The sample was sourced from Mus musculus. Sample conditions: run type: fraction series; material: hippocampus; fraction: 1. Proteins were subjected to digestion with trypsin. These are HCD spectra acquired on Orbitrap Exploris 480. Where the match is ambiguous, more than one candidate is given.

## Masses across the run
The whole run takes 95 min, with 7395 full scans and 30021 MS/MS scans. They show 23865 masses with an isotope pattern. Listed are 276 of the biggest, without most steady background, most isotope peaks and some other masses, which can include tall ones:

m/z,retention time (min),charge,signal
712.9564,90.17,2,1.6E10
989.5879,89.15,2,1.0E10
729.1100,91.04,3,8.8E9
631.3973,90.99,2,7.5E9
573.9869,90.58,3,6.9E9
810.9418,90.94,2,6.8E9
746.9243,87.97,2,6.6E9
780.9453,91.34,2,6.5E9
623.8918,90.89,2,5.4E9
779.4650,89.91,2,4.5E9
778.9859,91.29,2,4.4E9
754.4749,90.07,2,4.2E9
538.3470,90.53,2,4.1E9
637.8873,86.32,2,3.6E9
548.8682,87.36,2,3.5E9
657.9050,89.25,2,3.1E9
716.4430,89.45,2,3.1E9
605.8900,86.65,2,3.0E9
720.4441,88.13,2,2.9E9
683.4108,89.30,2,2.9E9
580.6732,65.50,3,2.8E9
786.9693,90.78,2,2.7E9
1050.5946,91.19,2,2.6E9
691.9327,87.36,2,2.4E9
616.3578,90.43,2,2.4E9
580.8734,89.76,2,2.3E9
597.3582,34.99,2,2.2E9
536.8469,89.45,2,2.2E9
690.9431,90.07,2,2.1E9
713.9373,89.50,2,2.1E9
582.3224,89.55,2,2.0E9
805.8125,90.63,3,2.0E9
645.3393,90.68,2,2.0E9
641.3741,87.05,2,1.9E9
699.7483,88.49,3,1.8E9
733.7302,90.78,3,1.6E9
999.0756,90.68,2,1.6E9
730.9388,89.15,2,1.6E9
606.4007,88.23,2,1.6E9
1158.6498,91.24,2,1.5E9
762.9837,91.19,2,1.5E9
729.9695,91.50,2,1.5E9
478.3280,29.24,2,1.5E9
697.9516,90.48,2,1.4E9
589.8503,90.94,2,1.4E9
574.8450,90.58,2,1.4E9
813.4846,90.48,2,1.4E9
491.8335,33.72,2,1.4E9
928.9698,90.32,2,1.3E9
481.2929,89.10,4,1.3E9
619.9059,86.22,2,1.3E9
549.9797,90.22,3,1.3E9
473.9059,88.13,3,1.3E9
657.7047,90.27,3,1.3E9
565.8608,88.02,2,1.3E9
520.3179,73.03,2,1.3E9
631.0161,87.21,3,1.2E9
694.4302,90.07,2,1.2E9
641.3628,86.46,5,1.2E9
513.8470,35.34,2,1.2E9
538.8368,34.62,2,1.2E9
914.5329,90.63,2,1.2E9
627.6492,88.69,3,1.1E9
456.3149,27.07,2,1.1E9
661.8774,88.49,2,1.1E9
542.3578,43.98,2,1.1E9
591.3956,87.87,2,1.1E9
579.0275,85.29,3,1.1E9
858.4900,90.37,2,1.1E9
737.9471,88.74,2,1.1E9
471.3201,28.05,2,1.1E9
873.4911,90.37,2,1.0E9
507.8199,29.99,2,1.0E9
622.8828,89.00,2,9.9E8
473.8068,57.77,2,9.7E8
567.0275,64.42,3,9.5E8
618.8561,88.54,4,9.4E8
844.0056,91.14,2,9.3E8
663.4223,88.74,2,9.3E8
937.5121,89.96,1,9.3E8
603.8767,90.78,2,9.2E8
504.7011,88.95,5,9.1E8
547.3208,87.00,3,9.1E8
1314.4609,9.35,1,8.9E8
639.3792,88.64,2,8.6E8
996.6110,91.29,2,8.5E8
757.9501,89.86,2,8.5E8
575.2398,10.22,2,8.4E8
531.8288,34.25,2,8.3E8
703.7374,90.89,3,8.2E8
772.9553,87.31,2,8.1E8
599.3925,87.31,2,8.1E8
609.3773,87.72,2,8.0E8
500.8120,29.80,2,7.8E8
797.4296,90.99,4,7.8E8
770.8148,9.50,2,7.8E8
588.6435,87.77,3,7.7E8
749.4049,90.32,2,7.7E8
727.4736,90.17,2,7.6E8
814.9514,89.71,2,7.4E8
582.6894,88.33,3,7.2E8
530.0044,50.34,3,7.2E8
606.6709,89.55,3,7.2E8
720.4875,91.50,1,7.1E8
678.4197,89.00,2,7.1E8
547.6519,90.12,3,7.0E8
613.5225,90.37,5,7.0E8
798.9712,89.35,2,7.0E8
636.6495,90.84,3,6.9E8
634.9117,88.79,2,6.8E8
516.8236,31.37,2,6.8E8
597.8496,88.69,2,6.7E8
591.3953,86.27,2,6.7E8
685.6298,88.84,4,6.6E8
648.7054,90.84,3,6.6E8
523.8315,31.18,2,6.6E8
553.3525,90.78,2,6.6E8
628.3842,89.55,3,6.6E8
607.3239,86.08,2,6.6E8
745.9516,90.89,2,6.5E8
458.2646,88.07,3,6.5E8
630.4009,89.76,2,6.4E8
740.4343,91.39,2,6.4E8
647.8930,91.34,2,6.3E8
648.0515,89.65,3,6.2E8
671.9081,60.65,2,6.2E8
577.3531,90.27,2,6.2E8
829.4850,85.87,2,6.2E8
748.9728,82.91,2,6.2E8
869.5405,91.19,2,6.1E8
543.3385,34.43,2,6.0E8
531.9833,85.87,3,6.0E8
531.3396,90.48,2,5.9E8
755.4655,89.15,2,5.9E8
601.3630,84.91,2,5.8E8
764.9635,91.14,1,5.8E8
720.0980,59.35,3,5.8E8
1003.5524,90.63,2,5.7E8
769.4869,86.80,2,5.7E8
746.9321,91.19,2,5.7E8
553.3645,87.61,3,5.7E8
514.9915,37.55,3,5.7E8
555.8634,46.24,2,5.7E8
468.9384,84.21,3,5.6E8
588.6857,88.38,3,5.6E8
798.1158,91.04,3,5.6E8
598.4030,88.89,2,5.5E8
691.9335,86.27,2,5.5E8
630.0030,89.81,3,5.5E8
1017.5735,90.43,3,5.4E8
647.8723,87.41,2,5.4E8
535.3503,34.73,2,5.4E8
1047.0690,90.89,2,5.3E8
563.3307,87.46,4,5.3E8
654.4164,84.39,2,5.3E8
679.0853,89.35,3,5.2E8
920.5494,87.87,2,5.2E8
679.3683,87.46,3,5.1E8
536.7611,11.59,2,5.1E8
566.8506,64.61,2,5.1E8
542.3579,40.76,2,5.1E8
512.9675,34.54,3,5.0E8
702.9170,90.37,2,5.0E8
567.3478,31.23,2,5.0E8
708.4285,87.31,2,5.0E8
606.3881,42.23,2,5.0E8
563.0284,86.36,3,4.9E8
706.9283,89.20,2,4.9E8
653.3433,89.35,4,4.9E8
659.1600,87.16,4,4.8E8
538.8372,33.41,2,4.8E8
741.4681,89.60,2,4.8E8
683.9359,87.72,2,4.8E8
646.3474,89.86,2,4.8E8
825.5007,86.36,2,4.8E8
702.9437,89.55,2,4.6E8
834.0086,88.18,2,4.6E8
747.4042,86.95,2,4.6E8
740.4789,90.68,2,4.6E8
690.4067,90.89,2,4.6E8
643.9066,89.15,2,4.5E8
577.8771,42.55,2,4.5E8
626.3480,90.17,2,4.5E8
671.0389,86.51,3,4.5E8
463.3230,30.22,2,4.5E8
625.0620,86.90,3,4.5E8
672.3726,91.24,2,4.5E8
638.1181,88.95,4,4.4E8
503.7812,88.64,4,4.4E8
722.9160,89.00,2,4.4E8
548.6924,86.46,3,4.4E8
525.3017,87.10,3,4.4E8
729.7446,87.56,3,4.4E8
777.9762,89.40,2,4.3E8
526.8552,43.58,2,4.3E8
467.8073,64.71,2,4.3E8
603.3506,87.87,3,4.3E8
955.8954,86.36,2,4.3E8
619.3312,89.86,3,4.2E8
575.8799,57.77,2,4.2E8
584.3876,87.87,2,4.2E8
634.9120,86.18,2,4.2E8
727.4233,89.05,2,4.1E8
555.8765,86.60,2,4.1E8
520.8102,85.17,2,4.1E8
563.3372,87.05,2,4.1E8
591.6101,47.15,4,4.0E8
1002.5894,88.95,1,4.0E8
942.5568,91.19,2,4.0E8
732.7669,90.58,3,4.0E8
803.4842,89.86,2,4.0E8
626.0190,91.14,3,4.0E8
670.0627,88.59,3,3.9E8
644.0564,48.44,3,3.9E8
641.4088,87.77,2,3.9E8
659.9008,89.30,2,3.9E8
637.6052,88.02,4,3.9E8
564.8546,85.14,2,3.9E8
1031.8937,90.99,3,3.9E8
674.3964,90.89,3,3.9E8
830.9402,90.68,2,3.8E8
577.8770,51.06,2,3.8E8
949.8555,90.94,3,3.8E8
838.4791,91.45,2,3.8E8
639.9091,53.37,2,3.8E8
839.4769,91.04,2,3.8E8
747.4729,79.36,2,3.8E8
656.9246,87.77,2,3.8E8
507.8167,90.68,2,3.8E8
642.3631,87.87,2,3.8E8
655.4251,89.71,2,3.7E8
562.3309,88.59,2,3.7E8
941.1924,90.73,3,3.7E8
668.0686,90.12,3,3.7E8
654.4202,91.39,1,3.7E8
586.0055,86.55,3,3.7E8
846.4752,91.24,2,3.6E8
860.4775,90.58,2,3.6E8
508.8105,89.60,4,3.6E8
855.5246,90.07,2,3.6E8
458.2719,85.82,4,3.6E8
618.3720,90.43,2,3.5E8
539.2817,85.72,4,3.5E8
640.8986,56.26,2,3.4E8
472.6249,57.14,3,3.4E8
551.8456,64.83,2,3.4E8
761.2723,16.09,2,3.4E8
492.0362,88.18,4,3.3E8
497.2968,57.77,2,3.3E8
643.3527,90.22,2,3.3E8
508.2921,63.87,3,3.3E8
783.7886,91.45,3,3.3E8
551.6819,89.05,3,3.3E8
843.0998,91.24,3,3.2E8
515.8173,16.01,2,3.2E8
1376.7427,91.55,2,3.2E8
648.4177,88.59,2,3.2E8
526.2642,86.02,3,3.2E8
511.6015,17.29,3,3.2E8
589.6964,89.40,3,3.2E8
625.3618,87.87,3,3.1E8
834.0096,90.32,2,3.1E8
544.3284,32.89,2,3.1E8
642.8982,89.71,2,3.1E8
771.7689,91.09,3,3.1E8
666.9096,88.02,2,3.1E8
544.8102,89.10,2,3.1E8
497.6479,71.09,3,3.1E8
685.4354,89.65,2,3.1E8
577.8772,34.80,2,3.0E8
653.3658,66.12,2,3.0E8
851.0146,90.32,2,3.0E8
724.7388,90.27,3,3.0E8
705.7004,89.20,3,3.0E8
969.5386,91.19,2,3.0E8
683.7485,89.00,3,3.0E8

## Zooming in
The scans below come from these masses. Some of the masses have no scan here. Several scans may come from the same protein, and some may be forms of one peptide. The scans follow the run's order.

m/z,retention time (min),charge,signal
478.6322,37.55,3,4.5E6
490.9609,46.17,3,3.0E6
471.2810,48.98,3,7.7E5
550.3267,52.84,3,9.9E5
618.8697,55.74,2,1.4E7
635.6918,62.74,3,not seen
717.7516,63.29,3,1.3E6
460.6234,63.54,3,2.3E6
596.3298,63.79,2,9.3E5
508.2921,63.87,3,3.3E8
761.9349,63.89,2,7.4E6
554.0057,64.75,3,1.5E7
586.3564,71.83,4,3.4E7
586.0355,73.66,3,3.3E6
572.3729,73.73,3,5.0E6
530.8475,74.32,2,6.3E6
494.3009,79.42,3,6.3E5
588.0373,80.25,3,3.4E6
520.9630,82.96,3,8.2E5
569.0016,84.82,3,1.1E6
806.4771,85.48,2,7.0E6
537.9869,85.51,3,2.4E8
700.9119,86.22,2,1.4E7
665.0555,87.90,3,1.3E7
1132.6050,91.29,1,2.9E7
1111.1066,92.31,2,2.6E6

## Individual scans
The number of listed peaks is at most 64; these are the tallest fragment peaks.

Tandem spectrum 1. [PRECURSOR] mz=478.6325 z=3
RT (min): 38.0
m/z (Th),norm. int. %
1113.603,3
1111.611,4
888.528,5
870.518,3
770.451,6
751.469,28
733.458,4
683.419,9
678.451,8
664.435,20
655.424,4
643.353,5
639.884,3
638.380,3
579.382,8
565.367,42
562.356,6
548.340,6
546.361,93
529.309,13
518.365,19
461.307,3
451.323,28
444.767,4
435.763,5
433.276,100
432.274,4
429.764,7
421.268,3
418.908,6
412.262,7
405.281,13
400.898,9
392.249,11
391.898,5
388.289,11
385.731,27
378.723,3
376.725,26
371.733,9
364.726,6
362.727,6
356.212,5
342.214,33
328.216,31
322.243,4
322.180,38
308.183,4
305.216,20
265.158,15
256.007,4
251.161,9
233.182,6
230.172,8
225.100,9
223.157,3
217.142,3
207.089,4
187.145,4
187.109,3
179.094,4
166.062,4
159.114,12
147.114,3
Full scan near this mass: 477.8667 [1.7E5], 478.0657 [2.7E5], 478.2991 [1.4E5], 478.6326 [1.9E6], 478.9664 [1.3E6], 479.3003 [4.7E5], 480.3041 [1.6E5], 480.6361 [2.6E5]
Ions assigned: y1 (451.32), y2 (565.37), y3 (664.44), y4 (751.47), y4^3 (251.16), y5 (888.53), y5^2 (444.77), b1 (433.28), b2 (546.36), b3 (683.42), b3^2 (342.21), b4 (770.45), b4^2 (385.73), y2-NH3 (548.34), y4-H2O (733.46), y5-H2O (870.52), y5-H2O^2 (435.76), b4-H2O^2 (376.73), a1 (405.28), a2 (518.37), a3 (655.42), internal SV-CO (159.11), internal SV (187.11), internal HS-H2O (207.09), internal HS (225.10), tag ion (305.22)
Possible peptides: {"[TMTpro]-QIHSVNK[TMTpro]": 0.99}
From: R3H domain containing 1 (R3hdm1, E9Q9Q2)

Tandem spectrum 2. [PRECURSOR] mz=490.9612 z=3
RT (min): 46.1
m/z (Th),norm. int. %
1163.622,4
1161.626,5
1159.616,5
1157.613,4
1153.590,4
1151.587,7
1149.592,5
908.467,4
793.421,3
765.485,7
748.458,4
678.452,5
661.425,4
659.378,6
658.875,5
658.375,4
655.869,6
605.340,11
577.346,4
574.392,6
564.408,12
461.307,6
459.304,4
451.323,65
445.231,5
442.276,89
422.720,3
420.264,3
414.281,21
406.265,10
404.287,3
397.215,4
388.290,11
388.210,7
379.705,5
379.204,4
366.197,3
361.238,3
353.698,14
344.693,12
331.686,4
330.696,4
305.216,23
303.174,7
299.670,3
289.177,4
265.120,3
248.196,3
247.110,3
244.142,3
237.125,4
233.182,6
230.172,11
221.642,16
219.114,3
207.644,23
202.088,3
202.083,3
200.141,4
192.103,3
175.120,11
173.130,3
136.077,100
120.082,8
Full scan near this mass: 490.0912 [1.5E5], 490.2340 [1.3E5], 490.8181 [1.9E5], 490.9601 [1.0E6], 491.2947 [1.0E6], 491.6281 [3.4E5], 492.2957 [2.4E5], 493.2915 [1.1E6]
Ions assigned: y1 (451.32), y2 (564.41), y3 (678.45), y4 (765.49), b1 (442.28), b1^2 (221.64), b2 (605.34), b2^2 (303.17), b3^2 (353.70), b4 (793.42), b4^2 (397.22), y3-NH3 (661.43), y4-NH3 (748.46), b3-H2O^2 (344.69), b4-H2O^2 (388.21), b5-H2O^2 (445.23), a1 (414.28), a2 (577.35), internal SN (202.08), internal YT-CO (237.13), internal YT-H2O (247.11), internal YT (265.12), imm Y (136.08), tag ion (305.22)
Possible peptides: {"[TMTpro]-HYTSNIK[TMTpro]": 0.99}
From: SEC14-like protein 1 (Sec14l1, A8Y5H7)

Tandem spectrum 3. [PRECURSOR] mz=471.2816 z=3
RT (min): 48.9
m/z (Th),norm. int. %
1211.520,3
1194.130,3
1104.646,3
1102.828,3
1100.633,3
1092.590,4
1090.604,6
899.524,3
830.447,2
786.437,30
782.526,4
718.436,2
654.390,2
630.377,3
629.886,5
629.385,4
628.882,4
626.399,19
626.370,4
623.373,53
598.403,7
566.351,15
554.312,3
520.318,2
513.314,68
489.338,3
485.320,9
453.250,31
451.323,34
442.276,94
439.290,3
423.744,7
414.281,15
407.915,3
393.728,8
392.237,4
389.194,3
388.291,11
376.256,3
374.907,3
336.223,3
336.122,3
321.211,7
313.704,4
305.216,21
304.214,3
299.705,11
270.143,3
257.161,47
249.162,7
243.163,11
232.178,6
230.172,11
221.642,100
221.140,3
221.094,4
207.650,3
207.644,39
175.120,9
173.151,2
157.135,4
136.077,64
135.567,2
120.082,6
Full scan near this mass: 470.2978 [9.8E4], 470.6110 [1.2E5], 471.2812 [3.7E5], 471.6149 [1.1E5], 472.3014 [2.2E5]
Ions assigned: y1 (451.32), y2 (566.35), y3 (623.37), y4 (786.44), y5 (899.52), b1 (442.28), b1^2 (221.64), b2 (513.31), b2^2 (257.16), b3 (626.40), b3^2 (313.70), b5^2 (423.74), a1 (414.28), a2 (485.32), a3 (598.40), internal YG (221.09), internal YGD (336.12), imm Y (136.08), tag ion (305.22)
Possible peptides: {"[TMTpro]-HALYGDK[TMTpro]": 0.99}
From: Regulation of nuclear pre-mRNA domain-containing protein 1A (Rprd1a, Q8VDS4)

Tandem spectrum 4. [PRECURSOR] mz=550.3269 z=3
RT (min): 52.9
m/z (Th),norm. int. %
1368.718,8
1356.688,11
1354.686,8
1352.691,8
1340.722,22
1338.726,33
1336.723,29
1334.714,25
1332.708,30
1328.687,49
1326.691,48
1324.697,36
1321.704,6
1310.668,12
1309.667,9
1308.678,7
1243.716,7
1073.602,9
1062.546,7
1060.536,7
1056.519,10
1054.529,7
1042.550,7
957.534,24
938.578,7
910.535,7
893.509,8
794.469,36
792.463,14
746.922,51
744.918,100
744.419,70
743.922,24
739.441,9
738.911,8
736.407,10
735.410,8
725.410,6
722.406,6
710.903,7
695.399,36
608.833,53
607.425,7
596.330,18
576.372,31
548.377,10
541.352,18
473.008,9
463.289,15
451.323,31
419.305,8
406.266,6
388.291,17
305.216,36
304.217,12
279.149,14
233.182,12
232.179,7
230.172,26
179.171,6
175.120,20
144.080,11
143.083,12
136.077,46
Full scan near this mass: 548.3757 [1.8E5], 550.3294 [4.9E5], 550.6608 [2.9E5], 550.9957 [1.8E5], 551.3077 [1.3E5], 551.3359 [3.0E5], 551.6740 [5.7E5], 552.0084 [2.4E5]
Ions assigned: y1 (451.32), y2 (607.43), y2^2 (304.22), y5 (910.54), y6 (1073.60), y8 (1243.72), b1 (406.27), b2 (463.29), b3 (576.37), b4 (739.44), b7 (1042.55), y4-NH3 (792.46), y5-NH3 (893.51), a3 (548.38), imm Y (136.08), tag ion (305.22)
Possible peptides: {"[TMTpro]-TGIYTSDRK[TMTpro]": 0.99}
From: Large ribosomal subunit protein mL41 (Mrpl41, Q9CQN7)

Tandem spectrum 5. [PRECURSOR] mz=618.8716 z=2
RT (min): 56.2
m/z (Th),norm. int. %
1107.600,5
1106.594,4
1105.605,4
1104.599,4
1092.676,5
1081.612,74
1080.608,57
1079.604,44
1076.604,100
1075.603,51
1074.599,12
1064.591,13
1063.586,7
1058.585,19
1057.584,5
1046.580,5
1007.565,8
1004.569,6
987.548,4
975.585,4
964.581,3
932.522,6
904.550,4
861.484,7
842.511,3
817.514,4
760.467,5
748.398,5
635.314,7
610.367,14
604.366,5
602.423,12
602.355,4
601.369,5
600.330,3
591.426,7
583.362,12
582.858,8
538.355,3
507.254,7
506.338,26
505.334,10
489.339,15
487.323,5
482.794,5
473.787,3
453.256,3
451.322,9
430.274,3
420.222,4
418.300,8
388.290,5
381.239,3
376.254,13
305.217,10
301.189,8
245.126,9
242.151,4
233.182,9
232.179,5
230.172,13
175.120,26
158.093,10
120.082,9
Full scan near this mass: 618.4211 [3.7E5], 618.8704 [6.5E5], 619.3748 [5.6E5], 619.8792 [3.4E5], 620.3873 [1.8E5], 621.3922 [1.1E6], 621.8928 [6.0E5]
Ions assigned: y1 (175.12), y4 (420.22), y5 (507.25), y6 (635.31), y7 (748.40), y8 (861.48), b1 (376.25), b2 (489.34), b3 (602.42), b5 (817.51), b6 (904.55), b7 (975.59), y1-NH3 (158.09), y2-NH3 (245.13), tag ion (305.22)
Possible peptides: {"[TMTpro]-ALLQSSASR": 0.99}
From: Proliferation-associated protein 2G4 (Pa2g4, P50580)

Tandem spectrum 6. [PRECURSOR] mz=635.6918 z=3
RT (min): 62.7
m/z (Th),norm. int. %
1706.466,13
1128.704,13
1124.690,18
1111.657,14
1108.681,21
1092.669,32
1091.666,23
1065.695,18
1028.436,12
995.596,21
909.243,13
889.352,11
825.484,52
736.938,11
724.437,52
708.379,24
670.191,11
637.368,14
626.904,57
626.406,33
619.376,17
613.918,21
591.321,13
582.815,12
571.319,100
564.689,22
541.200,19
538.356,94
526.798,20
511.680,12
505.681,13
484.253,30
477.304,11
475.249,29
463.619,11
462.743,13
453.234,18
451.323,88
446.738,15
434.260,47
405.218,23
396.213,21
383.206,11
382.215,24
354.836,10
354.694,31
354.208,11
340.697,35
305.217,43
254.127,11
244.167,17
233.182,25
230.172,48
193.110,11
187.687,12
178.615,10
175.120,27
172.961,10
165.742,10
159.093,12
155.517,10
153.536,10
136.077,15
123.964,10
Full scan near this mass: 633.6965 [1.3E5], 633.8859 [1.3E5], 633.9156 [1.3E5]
Ions assigned: y1 (451.32), y2 (538.36), y3 (724.44), y4 (825.48), y6 (995.60), b1 (434.26), b2 (571.32), b3 (708.38), b3^2 (354.69), b4^2 (405.22), b6^2 (484.25), b8^2 (591.32), y3-NH3^2 (354.21), b4-H2O^2 (396.21), b5-H2O^2 (446.74), b6-H2O^2 (475.25), imm W (159.09), tag ion (305.22)
Possible peptides: {"[TMTpro]-EHHTTGLTWSK[TMTpro]": 0.99}
From: Adenylyl cyclase-associated protein 2 (Cap2, Q9CYT6)

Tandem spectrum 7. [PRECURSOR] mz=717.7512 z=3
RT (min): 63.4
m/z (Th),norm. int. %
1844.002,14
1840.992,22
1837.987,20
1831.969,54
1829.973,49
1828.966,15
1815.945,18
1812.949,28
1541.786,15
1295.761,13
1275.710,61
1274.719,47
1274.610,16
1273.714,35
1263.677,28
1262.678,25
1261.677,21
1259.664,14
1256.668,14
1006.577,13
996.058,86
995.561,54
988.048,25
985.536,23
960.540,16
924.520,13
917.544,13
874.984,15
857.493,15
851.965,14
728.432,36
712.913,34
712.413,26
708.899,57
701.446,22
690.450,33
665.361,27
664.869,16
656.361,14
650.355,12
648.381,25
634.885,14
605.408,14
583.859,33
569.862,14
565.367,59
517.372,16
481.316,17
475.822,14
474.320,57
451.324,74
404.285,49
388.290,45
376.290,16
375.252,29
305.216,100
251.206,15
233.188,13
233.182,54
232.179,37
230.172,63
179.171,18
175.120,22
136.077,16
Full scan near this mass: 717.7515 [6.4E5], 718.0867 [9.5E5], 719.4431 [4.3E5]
Ions assigned: y1 (451.32), y2 (565.37), y3 (728.43), y5 (985.54), b1 (404.29), b3^2 (475.82), b5^2 (583.86), b6 (1295.76), b6^2 (648.38), b7^2 (712.41), a1 (376.29), imm Y (136.08), tag ion (305.22), b7^2+i (712.91)
Possible peptides: {"[TMTpro]-VK[TMTpro]NSEEQYNK[TMTpro]": 0.99}
From: Exosome RNA helicase MTR4 (Mtrex, Q9CZU3)

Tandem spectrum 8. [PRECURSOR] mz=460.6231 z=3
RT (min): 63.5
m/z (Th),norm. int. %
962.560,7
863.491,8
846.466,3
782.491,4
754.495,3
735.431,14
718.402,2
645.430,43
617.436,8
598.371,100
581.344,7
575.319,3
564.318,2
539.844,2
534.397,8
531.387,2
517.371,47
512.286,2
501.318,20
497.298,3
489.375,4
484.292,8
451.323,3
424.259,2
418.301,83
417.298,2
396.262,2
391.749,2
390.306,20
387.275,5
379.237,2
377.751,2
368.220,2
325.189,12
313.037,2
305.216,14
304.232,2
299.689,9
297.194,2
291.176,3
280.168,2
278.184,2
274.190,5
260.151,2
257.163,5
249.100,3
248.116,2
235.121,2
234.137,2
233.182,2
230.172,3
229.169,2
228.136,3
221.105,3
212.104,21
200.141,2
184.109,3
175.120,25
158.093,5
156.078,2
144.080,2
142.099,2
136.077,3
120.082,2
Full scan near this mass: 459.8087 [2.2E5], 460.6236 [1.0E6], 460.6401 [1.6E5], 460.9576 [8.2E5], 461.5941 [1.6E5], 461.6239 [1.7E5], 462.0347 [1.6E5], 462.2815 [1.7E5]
Ions assigned: y1 (175.12), y2 (274.19), y3 (387.28), y4 (501.32), y5 (598.37), y5^2 (299.69), y6 (735.43), y6^2 (368.22), y7 (863.49), y8 (962.56), b1 (418.30), b2 (517.37), b3 (645.43), b4 (782.49), b4^2 (391.75), b6^2 (497.30), y1-NH3 (158.09), y2-NH3 (257.16), y4-NH3 (484.29), y5-NH3 (581.34), y5-NH3^2 (291.18), y6-NH3 (718.40), y7-NH3 (846.47), a1 (390.31), a2 (489.38), a3 (617.44), a4 (754.50), internal PN-CO (184.11), internal VQ-CO (200.14), internal PN (212.10), internal VQ (228.14), internal HP (235.12), internal PNI (325.19), internal PNIV (424.26), tag ion (305.22)
Possible peptides: {"[TMTpro]-LVQHPNIVR": 0.99}
From: SNF-related serine/threonine-protein kinase (Snrk, Q8VDU5)

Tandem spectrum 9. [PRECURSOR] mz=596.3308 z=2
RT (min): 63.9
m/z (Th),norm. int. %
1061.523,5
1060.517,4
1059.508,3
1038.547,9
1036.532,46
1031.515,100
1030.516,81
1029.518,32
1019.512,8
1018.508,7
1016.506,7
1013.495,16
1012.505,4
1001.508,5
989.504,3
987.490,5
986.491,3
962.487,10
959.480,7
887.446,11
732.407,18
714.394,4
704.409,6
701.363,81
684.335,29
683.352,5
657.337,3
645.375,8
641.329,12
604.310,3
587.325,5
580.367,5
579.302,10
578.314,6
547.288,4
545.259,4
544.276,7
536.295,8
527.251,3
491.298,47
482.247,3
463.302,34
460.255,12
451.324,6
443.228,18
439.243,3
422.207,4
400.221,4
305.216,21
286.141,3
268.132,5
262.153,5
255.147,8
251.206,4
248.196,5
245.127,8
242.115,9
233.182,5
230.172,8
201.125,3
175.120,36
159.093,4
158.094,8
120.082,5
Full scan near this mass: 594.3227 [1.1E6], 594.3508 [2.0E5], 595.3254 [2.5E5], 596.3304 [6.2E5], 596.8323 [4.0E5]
Ions assigned: y1 (175.12), y2 (262.15), y4 (460.26), y5 (547.29), y6 (604.31), y7 (701.36), b1 (491.30), b3 (645.38), b4 (732.41), y1-NH3 (158.09), y2-NH3 (245.13), y4-NH3 (443.23), y7-H2O (683.35), y7-NH3 (684.34), b4-H2O (714.39), a1 (463.30), a4 (704.41), p-H2O^2 (587.33), internal PGS (242.12), internal SPT-H2O (268.13), internal SPT (286.14), internal PGSPTS (527.25), imm W (159.09), tag ion (305.22)
Possible peptides: {"[TMTpro]-WPGSPTSR": 0.99}
From: Forkhead box protein O3 (Foxo3, Q9WVH4)

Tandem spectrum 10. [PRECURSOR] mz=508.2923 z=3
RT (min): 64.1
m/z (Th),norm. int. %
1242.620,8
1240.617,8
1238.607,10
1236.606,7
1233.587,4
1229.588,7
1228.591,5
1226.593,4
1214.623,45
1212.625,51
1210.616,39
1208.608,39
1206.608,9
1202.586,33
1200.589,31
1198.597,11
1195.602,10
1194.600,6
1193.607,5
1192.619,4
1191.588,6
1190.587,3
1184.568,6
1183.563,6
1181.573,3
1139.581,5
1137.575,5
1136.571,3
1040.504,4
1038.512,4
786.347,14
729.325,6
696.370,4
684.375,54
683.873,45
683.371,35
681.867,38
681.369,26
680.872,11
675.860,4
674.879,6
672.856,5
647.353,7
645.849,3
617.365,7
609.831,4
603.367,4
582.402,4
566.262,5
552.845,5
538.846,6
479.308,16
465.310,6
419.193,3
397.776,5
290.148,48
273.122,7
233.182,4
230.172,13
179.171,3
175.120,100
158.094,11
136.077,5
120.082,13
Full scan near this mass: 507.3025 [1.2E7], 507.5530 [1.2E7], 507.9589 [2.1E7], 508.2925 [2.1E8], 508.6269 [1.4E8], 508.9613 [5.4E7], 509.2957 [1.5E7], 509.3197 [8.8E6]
Ions assigned: y1 (175.12), y2 (290.15), y3 (419.19), y4 (566.26), y5 (729.33), y6 (786.35), b2^2 (397.78), b3^2 (479.31), b4^2 (552.85), b5^2 (617.37), b6^2 (674.88), y1-NH3 (158.09), y2-NH3 (273.12), imm F (120.08), imm Y (136.08)
Possible peptides: {"[TMTpro]-K[TMTpro]GYFEDR": 0.99}
From: Glutamine synthetase (Glul, P15105)

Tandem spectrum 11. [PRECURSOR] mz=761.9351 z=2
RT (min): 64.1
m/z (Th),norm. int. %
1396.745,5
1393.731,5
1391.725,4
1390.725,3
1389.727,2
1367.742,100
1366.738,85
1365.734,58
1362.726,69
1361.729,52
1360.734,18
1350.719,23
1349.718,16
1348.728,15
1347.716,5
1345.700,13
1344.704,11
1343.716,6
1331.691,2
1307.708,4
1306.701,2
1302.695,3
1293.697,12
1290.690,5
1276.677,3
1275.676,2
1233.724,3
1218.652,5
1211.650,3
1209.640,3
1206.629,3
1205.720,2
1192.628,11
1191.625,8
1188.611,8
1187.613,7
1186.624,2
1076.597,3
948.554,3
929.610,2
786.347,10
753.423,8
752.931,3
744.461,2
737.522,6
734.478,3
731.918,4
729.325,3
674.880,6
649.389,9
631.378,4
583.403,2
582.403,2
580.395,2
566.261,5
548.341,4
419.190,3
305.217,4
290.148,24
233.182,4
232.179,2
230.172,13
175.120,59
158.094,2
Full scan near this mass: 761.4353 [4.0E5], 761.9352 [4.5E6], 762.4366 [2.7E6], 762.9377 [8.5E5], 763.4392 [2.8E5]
The same neutral mass as scan 10, at another charge and at about the same time. Shared peaks include scan 10's b6^2, y1, y2, y3, y4, y5 and y6.
Ions assigned: y1 (175.12), y2 (290.15), y3 (419.19), y4 (566.26), y5 (729.33), y6 (786.35), b1 (737.52), b5 (1233.72), b6^2 (674.88), y1-NH3 (158.09), a3 (929.61), a5 (1205.72), p-H2O^2 (752.93), p-NH3^2 (753.42), tag ion (305.22)
Possible peptides: {"[TMTpro]-K[TMTpro]GYFEDR": 0.99}
From: Glutamine synthetase (Glul, P15105)

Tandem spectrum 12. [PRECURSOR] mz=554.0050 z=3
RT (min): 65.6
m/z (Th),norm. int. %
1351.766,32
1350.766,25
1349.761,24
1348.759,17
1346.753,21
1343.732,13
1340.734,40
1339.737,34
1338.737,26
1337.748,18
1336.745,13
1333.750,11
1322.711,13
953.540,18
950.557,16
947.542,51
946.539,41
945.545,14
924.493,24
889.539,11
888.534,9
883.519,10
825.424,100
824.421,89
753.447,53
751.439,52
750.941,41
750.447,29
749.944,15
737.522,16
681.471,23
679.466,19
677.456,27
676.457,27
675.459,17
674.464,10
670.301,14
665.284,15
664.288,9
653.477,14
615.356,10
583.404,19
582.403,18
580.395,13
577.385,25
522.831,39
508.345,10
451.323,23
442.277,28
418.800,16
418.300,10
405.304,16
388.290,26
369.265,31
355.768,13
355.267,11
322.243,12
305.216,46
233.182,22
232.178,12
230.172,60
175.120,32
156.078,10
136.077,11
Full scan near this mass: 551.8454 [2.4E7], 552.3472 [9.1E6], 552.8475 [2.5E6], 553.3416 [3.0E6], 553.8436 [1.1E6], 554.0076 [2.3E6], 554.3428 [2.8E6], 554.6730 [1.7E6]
Ions assigned: y1 (175.12), y6 (824.42), b1 (737.52), b1^2 (369.27), b2^2 (418.80), tag ion (305.22)
Possible peptides: {"[TMTpro]-K[TMTpro]VQHQQQR": 0.70}
From: INO80 complex subunit D (Ino80d, Q66JY2), if the peptide is right

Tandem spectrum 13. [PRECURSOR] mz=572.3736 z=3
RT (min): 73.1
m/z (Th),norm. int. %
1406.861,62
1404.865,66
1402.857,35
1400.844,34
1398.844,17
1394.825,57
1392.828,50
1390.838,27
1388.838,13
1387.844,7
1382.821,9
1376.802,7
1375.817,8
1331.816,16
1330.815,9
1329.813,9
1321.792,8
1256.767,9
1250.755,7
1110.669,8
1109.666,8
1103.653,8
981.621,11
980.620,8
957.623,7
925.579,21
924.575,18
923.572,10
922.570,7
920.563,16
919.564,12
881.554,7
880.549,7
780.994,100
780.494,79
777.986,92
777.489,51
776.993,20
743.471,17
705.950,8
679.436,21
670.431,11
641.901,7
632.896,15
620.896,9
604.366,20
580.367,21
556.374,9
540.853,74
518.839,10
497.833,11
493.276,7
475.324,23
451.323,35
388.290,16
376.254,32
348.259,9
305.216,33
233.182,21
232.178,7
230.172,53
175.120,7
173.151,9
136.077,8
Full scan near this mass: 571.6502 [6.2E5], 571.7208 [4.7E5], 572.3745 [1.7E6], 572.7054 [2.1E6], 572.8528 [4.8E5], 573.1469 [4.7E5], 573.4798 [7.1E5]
Ions assigned: y1 (451.32), y2 (580.37), y3 (679.44), y4^2 (556.37), y5^2 (620.90), y6^2 (670.43), b1 (376.25), b2 (475.32), b3 (604.37), b4^2 (518.84), b6^2 (632.90), a1 (348.26), tag ion (305.22)
Possible peptides: {"[TMTpro]-AVEK[TMTpro]VEK[TMTpro]": 0.90}
From: Succinate-semialdehyde dehydrogenase, mitochondrial (Aldh5a1, Q8BWF0)

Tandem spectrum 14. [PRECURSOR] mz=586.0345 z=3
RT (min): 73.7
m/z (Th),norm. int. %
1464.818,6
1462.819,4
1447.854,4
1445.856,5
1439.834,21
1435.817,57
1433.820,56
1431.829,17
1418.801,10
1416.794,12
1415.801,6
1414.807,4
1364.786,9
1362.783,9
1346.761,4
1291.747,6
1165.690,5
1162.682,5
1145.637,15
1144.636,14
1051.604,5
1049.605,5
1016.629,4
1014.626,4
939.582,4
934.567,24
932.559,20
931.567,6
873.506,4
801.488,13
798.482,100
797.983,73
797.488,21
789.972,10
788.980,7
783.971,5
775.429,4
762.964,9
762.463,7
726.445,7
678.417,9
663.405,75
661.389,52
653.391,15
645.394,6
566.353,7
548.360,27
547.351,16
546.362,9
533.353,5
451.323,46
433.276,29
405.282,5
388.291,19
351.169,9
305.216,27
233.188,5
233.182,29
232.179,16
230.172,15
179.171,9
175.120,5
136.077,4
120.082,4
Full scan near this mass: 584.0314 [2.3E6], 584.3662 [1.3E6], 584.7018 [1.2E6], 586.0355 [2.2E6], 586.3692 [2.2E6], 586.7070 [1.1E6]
Ions assigned: y1 (451.32), y2 (566.35), y3 (663.41), y4^2 (548.36), b1 (433.28), b2 (546.36), b3 (661.39), b4^2 (547.35), b6^2 (653.39), y3-H2O (645.39), a1 (405.28), tag ion (305.22)
Possible peptides: {"[TMTpro]-QLDK[TMTpro]PDK[TMTpro]": 0.99}
From: Chromodomain-helicase-DNA-binding protein 2 (Chd2, E9PZM4)

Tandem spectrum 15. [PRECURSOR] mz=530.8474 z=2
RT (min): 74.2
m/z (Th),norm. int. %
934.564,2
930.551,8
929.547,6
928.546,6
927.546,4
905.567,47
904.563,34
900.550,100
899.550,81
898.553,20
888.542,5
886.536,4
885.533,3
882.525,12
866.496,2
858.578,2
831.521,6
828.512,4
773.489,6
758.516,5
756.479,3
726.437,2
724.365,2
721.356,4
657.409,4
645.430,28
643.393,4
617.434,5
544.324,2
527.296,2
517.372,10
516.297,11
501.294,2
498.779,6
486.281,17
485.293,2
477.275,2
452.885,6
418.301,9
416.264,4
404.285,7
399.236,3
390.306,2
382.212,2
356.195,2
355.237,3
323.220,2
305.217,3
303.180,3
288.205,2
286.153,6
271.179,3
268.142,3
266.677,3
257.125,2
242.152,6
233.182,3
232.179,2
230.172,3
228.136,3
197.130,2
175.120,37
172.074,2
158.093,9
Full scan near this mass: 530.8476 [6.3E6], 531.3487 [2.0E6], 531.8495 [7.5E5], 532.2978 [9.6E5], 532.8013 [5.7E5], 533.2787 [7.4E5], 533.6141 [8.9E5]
Ions assigned: y1 (175.12), y2 (288.21), y3 (416.26), y5 (544.32), y6 (657.41), b1 (404.29), b2 (517.37), b4 (645.43), b5 (773.49), y1-NH3 (158.09), y2-NH3 (271.18), y3-NH3 (399.24), y5-NH3 (527.30), a4 (617.43), tag ion (305.22)
Possible peptides: {"[TMTpro]-VLAGQLR": 0.90}
From: RecQ-mediated genome instability protein 2 (Rmi2, Q3UPE3)

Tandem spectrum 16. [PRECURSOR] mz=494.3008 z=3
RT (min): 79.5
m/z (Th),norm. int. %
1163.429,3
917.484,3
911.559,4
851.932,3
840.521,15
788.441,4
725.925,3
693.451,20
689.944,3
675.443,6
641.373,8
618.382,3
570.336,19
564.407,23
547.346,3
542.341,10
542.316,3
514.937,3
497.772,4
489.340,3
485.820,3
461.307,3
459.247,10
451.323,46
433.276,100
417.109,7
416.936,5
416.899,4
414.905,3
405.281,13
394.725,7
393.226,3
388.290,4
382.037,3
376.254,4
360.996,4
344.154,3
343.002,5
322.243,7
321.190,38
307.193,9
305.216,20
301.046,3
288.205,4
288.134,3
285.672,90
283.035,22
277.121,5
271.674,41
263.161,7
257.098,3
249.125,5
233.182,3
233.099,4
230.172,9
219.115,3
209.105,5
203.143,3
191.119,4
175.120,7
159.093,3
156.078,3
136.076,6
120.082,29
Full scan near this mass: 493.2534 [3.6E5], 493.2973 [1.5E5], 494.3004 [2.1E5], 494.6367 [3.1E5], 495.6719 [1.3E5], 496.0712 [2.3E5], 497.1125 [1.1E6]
Ions assigned: y1 (451.32), y2 (564.41), y3 (693.45), y4 (840.52), y5 (911.56), b1 (433.28), b2 (570.34), b2^2 (285.67), b3 (641.37), b3^2 (321.19), b4 (788.44), b4^2 (394.73), b5 (917.48), b5^2 (459.25), y3-H2O (675.44), a1 (405.28), a2 (542.34), internal AF-CO (191.12), internal HA (209.11), internal AF (219.12), internal FE-CO (249.13), internal FE (277.12), imm F (120.08), tag ion (305.22)
Possible peptides: {"[TMTpro]-QHAFELK[TMTpro]": 0.99}
From: AP-4 complex subunit epsilon-1 (Ap4e1, Q80V94)

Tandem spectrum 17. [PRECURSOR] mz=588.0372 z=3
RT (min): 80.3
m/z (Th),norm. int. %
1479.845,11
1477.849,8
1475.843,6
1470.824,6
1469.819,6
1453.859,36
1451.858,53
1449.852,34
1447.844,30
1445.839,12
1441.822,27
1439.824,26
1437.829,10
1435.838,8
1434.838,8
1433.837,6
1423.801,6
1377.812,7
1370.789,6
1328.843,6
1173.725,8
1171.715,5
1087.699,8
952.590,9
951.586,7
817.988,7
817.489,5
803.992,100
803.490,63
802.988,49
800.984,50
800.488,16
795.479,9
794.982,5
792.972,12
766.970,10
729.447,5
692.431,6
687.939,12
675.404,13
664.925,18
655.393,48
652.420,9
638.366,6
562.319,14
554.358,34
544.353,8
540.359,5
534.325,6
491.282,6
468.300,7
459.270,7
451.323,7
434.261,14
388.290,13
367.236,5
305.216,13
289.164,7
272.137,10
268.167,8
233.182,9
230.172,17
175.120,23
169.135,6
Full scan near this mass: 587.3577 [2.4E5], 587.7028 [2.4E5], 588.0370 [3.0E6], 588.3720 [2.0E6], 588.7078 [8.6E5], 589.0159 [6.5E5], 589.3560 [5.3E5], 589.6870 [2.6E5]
Ions assigned: y1 (175.12), y2 (289.16), y4 (459.27), y6 (655.39), y7 (1087.70), y7^2 (544.35), y10 (1328.84), y10^2 (664.93), b1 (434.26), b2 (491.28), b3 (562.32), b4 (675.40), b5^2 (554.36), b7^2 (652.42), b8^2 (687.94), y2-NH3 (272.14), y6-NH3 (638.37), a3 (534.33), internal PVA (268.17), internal PVAV (367.24), tag ion (305.22)
Possible peptides: {"[TMTpro]-EGALK[TMTpro]PVAVNR": 0.99}
From: Isoform 3 of Rab GTPase-activating protein 1-like (Rabgap1l, A6H6A9-3) (or a close relative)

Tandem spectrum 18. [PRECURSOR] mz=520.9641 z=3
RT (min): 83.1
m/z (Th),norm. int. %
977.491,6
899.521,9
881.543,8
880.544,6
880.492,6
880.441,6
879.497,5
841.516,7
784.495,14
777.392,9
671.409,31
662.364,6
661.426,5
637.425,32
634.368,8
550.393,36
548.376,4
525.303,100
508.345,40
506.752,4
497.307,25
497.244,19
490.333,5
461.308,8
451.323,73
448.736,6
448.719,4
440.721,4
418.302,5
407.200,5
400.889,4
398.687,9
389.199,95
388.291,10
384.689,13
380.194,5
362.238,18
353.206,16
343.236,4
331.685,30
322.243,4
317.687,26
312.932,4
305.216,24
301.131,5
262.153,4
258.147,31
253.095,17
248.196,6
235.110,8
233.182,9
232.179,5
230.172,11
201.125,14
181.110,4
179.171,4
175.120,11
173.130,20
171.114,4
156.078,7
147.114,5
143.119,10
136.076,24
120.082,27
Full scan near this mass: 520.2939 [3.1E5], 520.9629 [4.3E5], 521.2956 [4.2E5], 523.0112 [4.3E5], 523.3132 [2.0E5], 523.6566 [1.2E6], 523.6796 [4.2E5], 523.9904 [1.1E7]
Ions assigned: y1 (451.32), y2 (550.39), y3 (637.43), y4 (784.50), y5 (899.52), b1 (362.24), b2 (525.30), b3 (662.36), b3^2 (331.69), b4 (777.39), b4^2 (389.20), b4-H2O^2 (380.19), b6-H2O^2 (497.24), a2 (497.31), a3 (634.37), internal FS (235.11), internal HD (253.10), internal YH (301.13), imm F (120.08), imm Y (136.08), tag ion (305.22)
Possible peptides: {"[TMTpro]-GYHDFSVK[TMTpro]": 0.99}
From: FERM and PDZ domain-containing protein 1 (Frmpd1, A2AKB4)

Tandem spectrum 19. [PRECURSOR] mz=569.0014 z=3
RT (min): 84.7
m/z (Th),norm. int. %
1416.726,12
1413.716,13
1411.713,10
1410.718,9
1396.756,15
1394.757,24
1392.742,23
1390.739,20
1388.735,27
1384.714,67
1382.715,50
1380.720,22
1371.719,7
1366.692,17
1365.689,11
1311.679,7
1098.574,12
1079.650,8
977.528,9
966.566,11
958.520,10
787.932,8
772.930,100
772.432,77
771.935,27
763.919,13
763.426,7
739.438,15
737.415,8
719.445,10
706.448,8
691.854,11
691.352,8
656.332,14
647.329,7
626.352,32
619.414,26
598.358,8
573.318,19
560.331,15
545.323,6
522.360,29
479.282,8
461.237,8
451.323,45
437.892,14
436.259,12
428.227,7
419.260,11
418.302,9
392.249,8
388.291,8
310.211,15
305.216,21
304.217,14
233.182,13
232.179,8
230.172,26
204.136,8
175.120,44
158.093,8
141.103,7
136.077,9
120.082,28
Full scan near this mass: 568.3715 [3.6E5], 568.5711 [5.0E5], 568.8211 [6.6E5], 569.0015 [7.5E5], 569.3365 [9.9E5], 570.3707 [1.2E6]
Ions assigned: y1 (175.12), y2^2 (304.22), y5 (966.57), y6 (1079.65), b1 (392.25), b2 (479.28), b3 (626.35), b4 (739.44), b7 (1098.57), y1-NH3 (158.09), y3-NH3 (719.45), a3 (598.36), imm F (120.08), tag ion (305.22)
Possible peptides: {"[TMTpro]-SSFLTEEK[TMTpro]R": 0.99}
From: FERM and PDZ domain-containing protein 1 (Frmpd1, A2AKB4)

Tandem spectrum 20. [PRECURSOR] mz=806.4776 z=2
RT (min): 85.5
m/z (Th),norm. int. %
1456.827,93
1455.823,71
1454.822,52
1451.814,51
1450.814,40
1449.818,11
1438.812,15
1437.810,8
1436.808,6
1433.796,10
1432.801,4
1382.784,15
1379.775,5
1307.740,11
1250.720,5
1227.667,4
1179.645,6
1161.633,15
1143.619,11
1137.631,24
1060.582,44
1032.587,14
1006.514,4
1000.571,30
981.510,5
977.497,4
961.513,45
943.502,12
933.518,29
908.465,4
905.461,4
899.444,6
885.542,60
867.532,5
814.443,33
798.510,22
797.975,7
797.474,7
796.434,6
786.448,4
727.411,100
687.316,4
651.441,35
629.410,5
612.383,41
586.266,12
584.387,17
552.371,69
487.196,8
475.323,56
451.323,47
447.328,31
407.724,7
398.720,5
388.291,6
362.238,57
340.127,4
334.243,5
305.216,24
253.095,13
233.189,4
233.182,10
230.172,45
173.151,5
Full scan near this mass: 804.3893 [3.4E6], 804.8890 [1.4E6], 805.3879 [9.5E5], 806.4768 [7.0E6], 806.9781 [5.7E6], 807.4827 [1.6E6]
Ions assigned: y1 (451.32), y2 (552.37), y3 (651.44), y4 (798.51), y5 (885.54), y6 (1000.57), y7 (1137.63), y8 (1250.72), b1 (362.24), b2 (475.32), b3 (612.38), b4 (727.41), b5 (814.44), b5^2 (407.72), b6 (961.51), b7 (1060.58), b8 (1161.63), y5-H2O (867.53), b5-H2O (796.43), b5-H2O^2 (398.72), b6-H2O (943.50), b8-H2O (1143.62), a1 (334.24), a2 (447.33), a3 (584.39), a5 (786.45), a6 (933.52), a7 (1032.59), p-H2O^2 (797.47), internal HD (253.10), internal HDS (340.13), internal HDSF (487.20), tag ion (305.22), p-H2O^2+i (797.98)
Possible peptides: {"[TMTpro]-GIHDSFVTK[TMTpro]": 0.99}
From: Succinate-semialdehyde dehydrogenase, mitochondrial (Aldh5a1, Q8BWF0)

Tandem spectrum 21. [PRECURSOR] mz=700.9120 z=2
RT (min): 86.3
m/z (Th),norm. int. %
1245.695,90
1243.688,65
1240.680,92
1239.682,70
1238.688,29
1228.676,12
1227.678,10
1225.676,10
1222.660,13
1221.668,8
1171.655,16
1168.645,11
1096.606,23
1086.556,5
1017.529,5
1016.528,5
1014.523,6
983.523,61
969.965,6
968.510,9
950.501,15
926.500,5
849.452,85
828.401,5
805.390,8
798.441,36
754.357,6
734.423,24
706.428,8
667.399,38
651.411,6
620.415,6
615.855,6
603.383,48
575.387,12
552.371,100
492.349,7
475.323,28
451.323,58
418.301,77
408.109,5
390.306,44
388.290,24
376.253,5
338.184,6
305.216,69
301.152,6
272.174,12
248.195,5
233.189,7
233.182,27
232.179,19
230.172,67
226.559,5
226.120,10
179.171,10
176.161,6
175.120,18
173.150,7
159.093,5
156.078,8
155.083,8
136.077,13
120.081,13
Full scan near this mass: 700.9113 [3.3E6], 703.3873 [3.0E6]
Ions assigned: y1 (451.32), y2 (552.37), y3 (667.40), y4 (798.44), y5 (926.50), y6 (983.52), b1 (418.30), b2 (475.32), b3 (603.38), b4 (734.42), b5 (849.45), b6 (950.50), a1 (390.31), a3 (575.39), a4 (706.43), tag ion (305.22)
Possible peptides: {"[TMTpro]-LGQMDTK[TMTpro]": 0.99}
From: SEC14-like protein 1 (Sec14l1, A8Y5H7)

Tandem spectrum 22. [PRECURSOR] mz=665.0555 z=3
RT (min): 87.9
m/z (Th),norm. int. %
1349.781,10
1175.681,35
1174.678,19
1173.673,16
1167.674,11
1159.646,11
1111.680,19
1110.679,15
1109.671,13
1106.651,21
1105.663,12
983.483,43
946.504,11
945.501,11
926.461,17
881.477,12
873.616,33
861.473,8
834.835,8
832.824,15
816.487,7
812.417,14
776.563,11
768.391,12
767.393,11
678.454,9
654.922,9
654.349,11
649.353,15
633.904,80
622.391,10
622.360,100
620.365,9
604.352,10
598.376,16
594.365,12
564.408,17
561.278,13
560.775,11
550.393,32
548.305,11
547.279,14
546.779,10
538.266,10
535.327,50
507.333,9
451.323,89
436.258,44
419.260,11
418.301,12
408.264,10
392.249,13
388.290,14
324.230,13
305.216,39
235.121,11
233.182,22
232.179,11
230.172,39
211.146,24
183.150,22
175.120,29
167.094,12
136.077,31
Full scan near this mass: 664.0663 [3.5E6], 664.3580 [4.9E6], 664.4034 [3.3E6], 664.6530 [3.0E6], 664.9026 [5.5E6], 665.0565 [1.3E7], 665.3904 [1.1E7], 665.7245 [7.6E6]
Ions assigned: y1 (451.32), y2 (550.39), y4 (776.56), y5 (873.62), b1 (419.26), b2 (548.31), b3 (649.35), b4 (812.42), b5 (926.46), b6 (983.48), b7^2 (560.78), internal PLL (324.23), imm Y (136.08), tag ion (305.22), b7^2+i (561.28)
Possible peptides: {"[TMTpro]-NETYNGHPLLVK[TMTpro]": 0.99}
From: THO complex subunit 2 (Thoc2, B1AZI6)

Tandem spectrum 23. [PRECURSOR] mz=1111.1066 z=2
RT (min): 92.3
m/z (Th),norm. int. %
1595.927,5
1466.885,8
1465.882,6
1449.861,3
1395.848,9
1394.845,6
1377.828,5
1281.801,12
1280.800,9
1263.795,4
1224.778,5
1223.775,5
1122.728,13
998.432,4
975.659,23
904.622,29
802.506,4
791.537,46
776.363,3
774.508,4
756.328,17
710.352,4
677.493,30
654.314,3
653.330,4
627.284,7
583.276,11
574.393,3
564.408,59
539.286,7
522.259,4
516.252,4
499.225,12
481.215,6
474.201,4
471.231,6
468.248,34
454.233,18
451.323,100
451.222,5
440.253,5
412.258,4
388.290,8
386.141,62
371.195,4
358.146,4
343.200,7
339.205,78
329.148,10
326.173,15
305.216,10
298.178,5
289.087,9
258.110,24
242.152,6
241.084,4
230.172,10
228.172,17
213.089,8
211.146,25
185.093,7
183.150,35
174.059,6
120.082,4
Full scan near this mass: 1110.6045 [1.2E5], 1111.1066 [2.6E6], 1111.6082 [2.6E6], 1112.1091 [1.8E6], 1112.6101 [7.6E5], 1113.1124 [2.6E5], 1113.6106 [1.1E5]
Ions assigned: y1 (451.32), y2 (564.41), y3 (677.49), y4 (791.54), y5 (904.62), y6 (975.66), y7 (1122.73), y8 (1223.78), y9 (1280.80), y10 (1394.85), y11 (1465.88), b1 (174.06), b2 (289.09), b3 (386.14), b4 (499.23), b5 (627.28), b6 (756.33), b9 (998.43), y4-NH3 (774.51), b4-H2O (481.22), a3 (358.15), a4 (471.23), internal PL-CO (183.15), internal DP-CO (185.09), internal PL (211.15), internal DP (213.09), internal LQ (242.15), internal QE (258.11), internal DPL (326.17), internal QEA (329.15), internal PLQ (339.21), internal LQE (371.20), internal ALNL (412.26), internal DPLQ (454.23), internal PLQE (468.25), internal PLQEA (539.29), internal PLQEAN (653.33), imm F (120.08), tag ion (305.22), y8+i (1224.78), y9+i (1281.80), y10+i (1395.85), y11+i (1466.89)
Possible peptides: {"[Acetyl]-MDPLQEANGTFALNLLK[TMTpro]": 0.99}
From: Serpin B6 (Serpinb6, Q60854)

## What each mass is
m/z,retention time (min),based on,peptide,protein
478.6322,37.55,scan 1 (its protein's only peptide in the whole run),[TMTpro]-QIHSVNK[TMTpro],R3hdm1 (rests on one peptide)
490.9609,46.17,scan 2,[TMTpro]-HYTSNIK[TMTpro],Sec14l1
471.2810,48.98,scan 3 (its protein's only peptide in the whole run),[TMTpro]-HALYGDK[TMTpro],Rprd1a (rests on one peptide)
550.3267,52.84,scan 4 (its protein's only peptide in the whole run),[TMTpro]-TGIYTSDRK[TMTpro],Mrpl41 (rests on one peptide)
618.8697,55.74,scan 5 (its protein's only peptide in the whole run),[TMTpro]-ALLQSSASR,Pa2g4 (rests on one peptide)
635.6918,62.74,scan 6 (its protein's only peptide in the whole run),[TMTpro]-EHHTTGLTWSK[TMTpro],Cap2 (rests on one peptide)
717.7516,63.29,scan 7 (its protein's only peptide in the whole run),[TMTpro]-VK[TMTpro]NSEEQYNK[TMTpro],Mtrex (rests on one peptide)
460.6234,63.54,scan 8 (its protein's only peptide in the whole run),[TMTpro]-LVQHPNIVR,Snrk (rests on one peptide)
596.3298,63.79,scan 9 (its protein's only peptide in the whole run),[TMTpro]-WPGSPTSR,Foxo3 (rests on one peptide)
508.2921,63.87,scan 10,[TMTpro]-K[TMTpro]GYFEDR,Glul
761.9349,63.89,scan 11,[TMTpro]-K[TMTpro]GYFEDR,Glul
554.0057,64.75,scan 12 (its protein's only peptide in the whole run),[TMTpro]-K[TMTpro]VQHQQQR (uncertain),"Ino80d, if the peptide is right (rests on one peptide)"
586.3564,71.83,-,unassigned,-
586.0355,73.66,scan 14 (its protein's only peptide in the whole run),[TMTpro]-QLDK[TMTpro]PDK[TMTpro],Chd2 (rests on one peptide)
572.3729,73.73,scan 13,[TMTpro]-AVEK[TMTpro]VEK[TMTpro],Aldh5a1
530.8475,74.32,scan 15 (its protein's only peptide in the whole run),[TMTpro]-VLAGQLR,Rmi2 (rests on one peptide)
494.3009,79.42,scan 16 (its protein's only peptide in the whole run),[TMTpro]-QHAFELK[TMTpro],Ap4e1 (rests on one peptide)
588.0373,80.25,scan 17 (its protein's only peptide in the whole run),[TMTpro]-EGALK[TMTpro]PVAVNR,Rabgap1l (or a close relative) (rests on one peptide)
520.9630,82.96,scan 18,[TMTpro]-GYHDFSVK[TMTpro],Frmpd1
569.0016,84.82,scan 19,[TMTpro]-SSFLTEEK[TMTpro]R,Frmpd1
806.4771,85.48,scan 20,[TMTpro]-GIHDSFVTK[TMTpro],Aldh5a1
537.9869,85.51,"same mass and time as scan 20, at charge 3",[TMTpro]-GIHDSFVTK[TMTpro],Aldh5a1
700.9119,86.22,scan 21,[TMTpro]-LGQMDTK[TMTpro],Sec14l1
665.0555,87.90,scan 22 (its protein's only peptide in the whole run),[TMTpro]-NETYNGHPLLVK[TMTpro],Thoc2 (rests on one peptide)
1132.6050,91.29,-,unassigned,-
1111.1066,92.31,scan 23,[Acetyl]-MDPLQEANGTFALNLLK[TMTpro],Serpinb6

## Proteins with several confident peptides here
- Scans 2 and 21: 2 peptides of SEC14-like protein 1 (Sec14l1, A8Y5H7). These scans cover residues 151-157 and 346-352 of its 715 residues.
- Scans 13 and 20: 2 peptides of Succinate-semialdehyde dehydrogenase, mitochondrial (Aldh5a1, Q8BWF0). These scans cover residues 339-347 and 376-382 of its 523 residues.
- Scans 18 and 19: 2 peptides of FERM and PDZ domain-containing protein 1 (Frmpd1, A2AKB4). These scans cover residues 141-149 and 1516-1523 of its 1549 residues.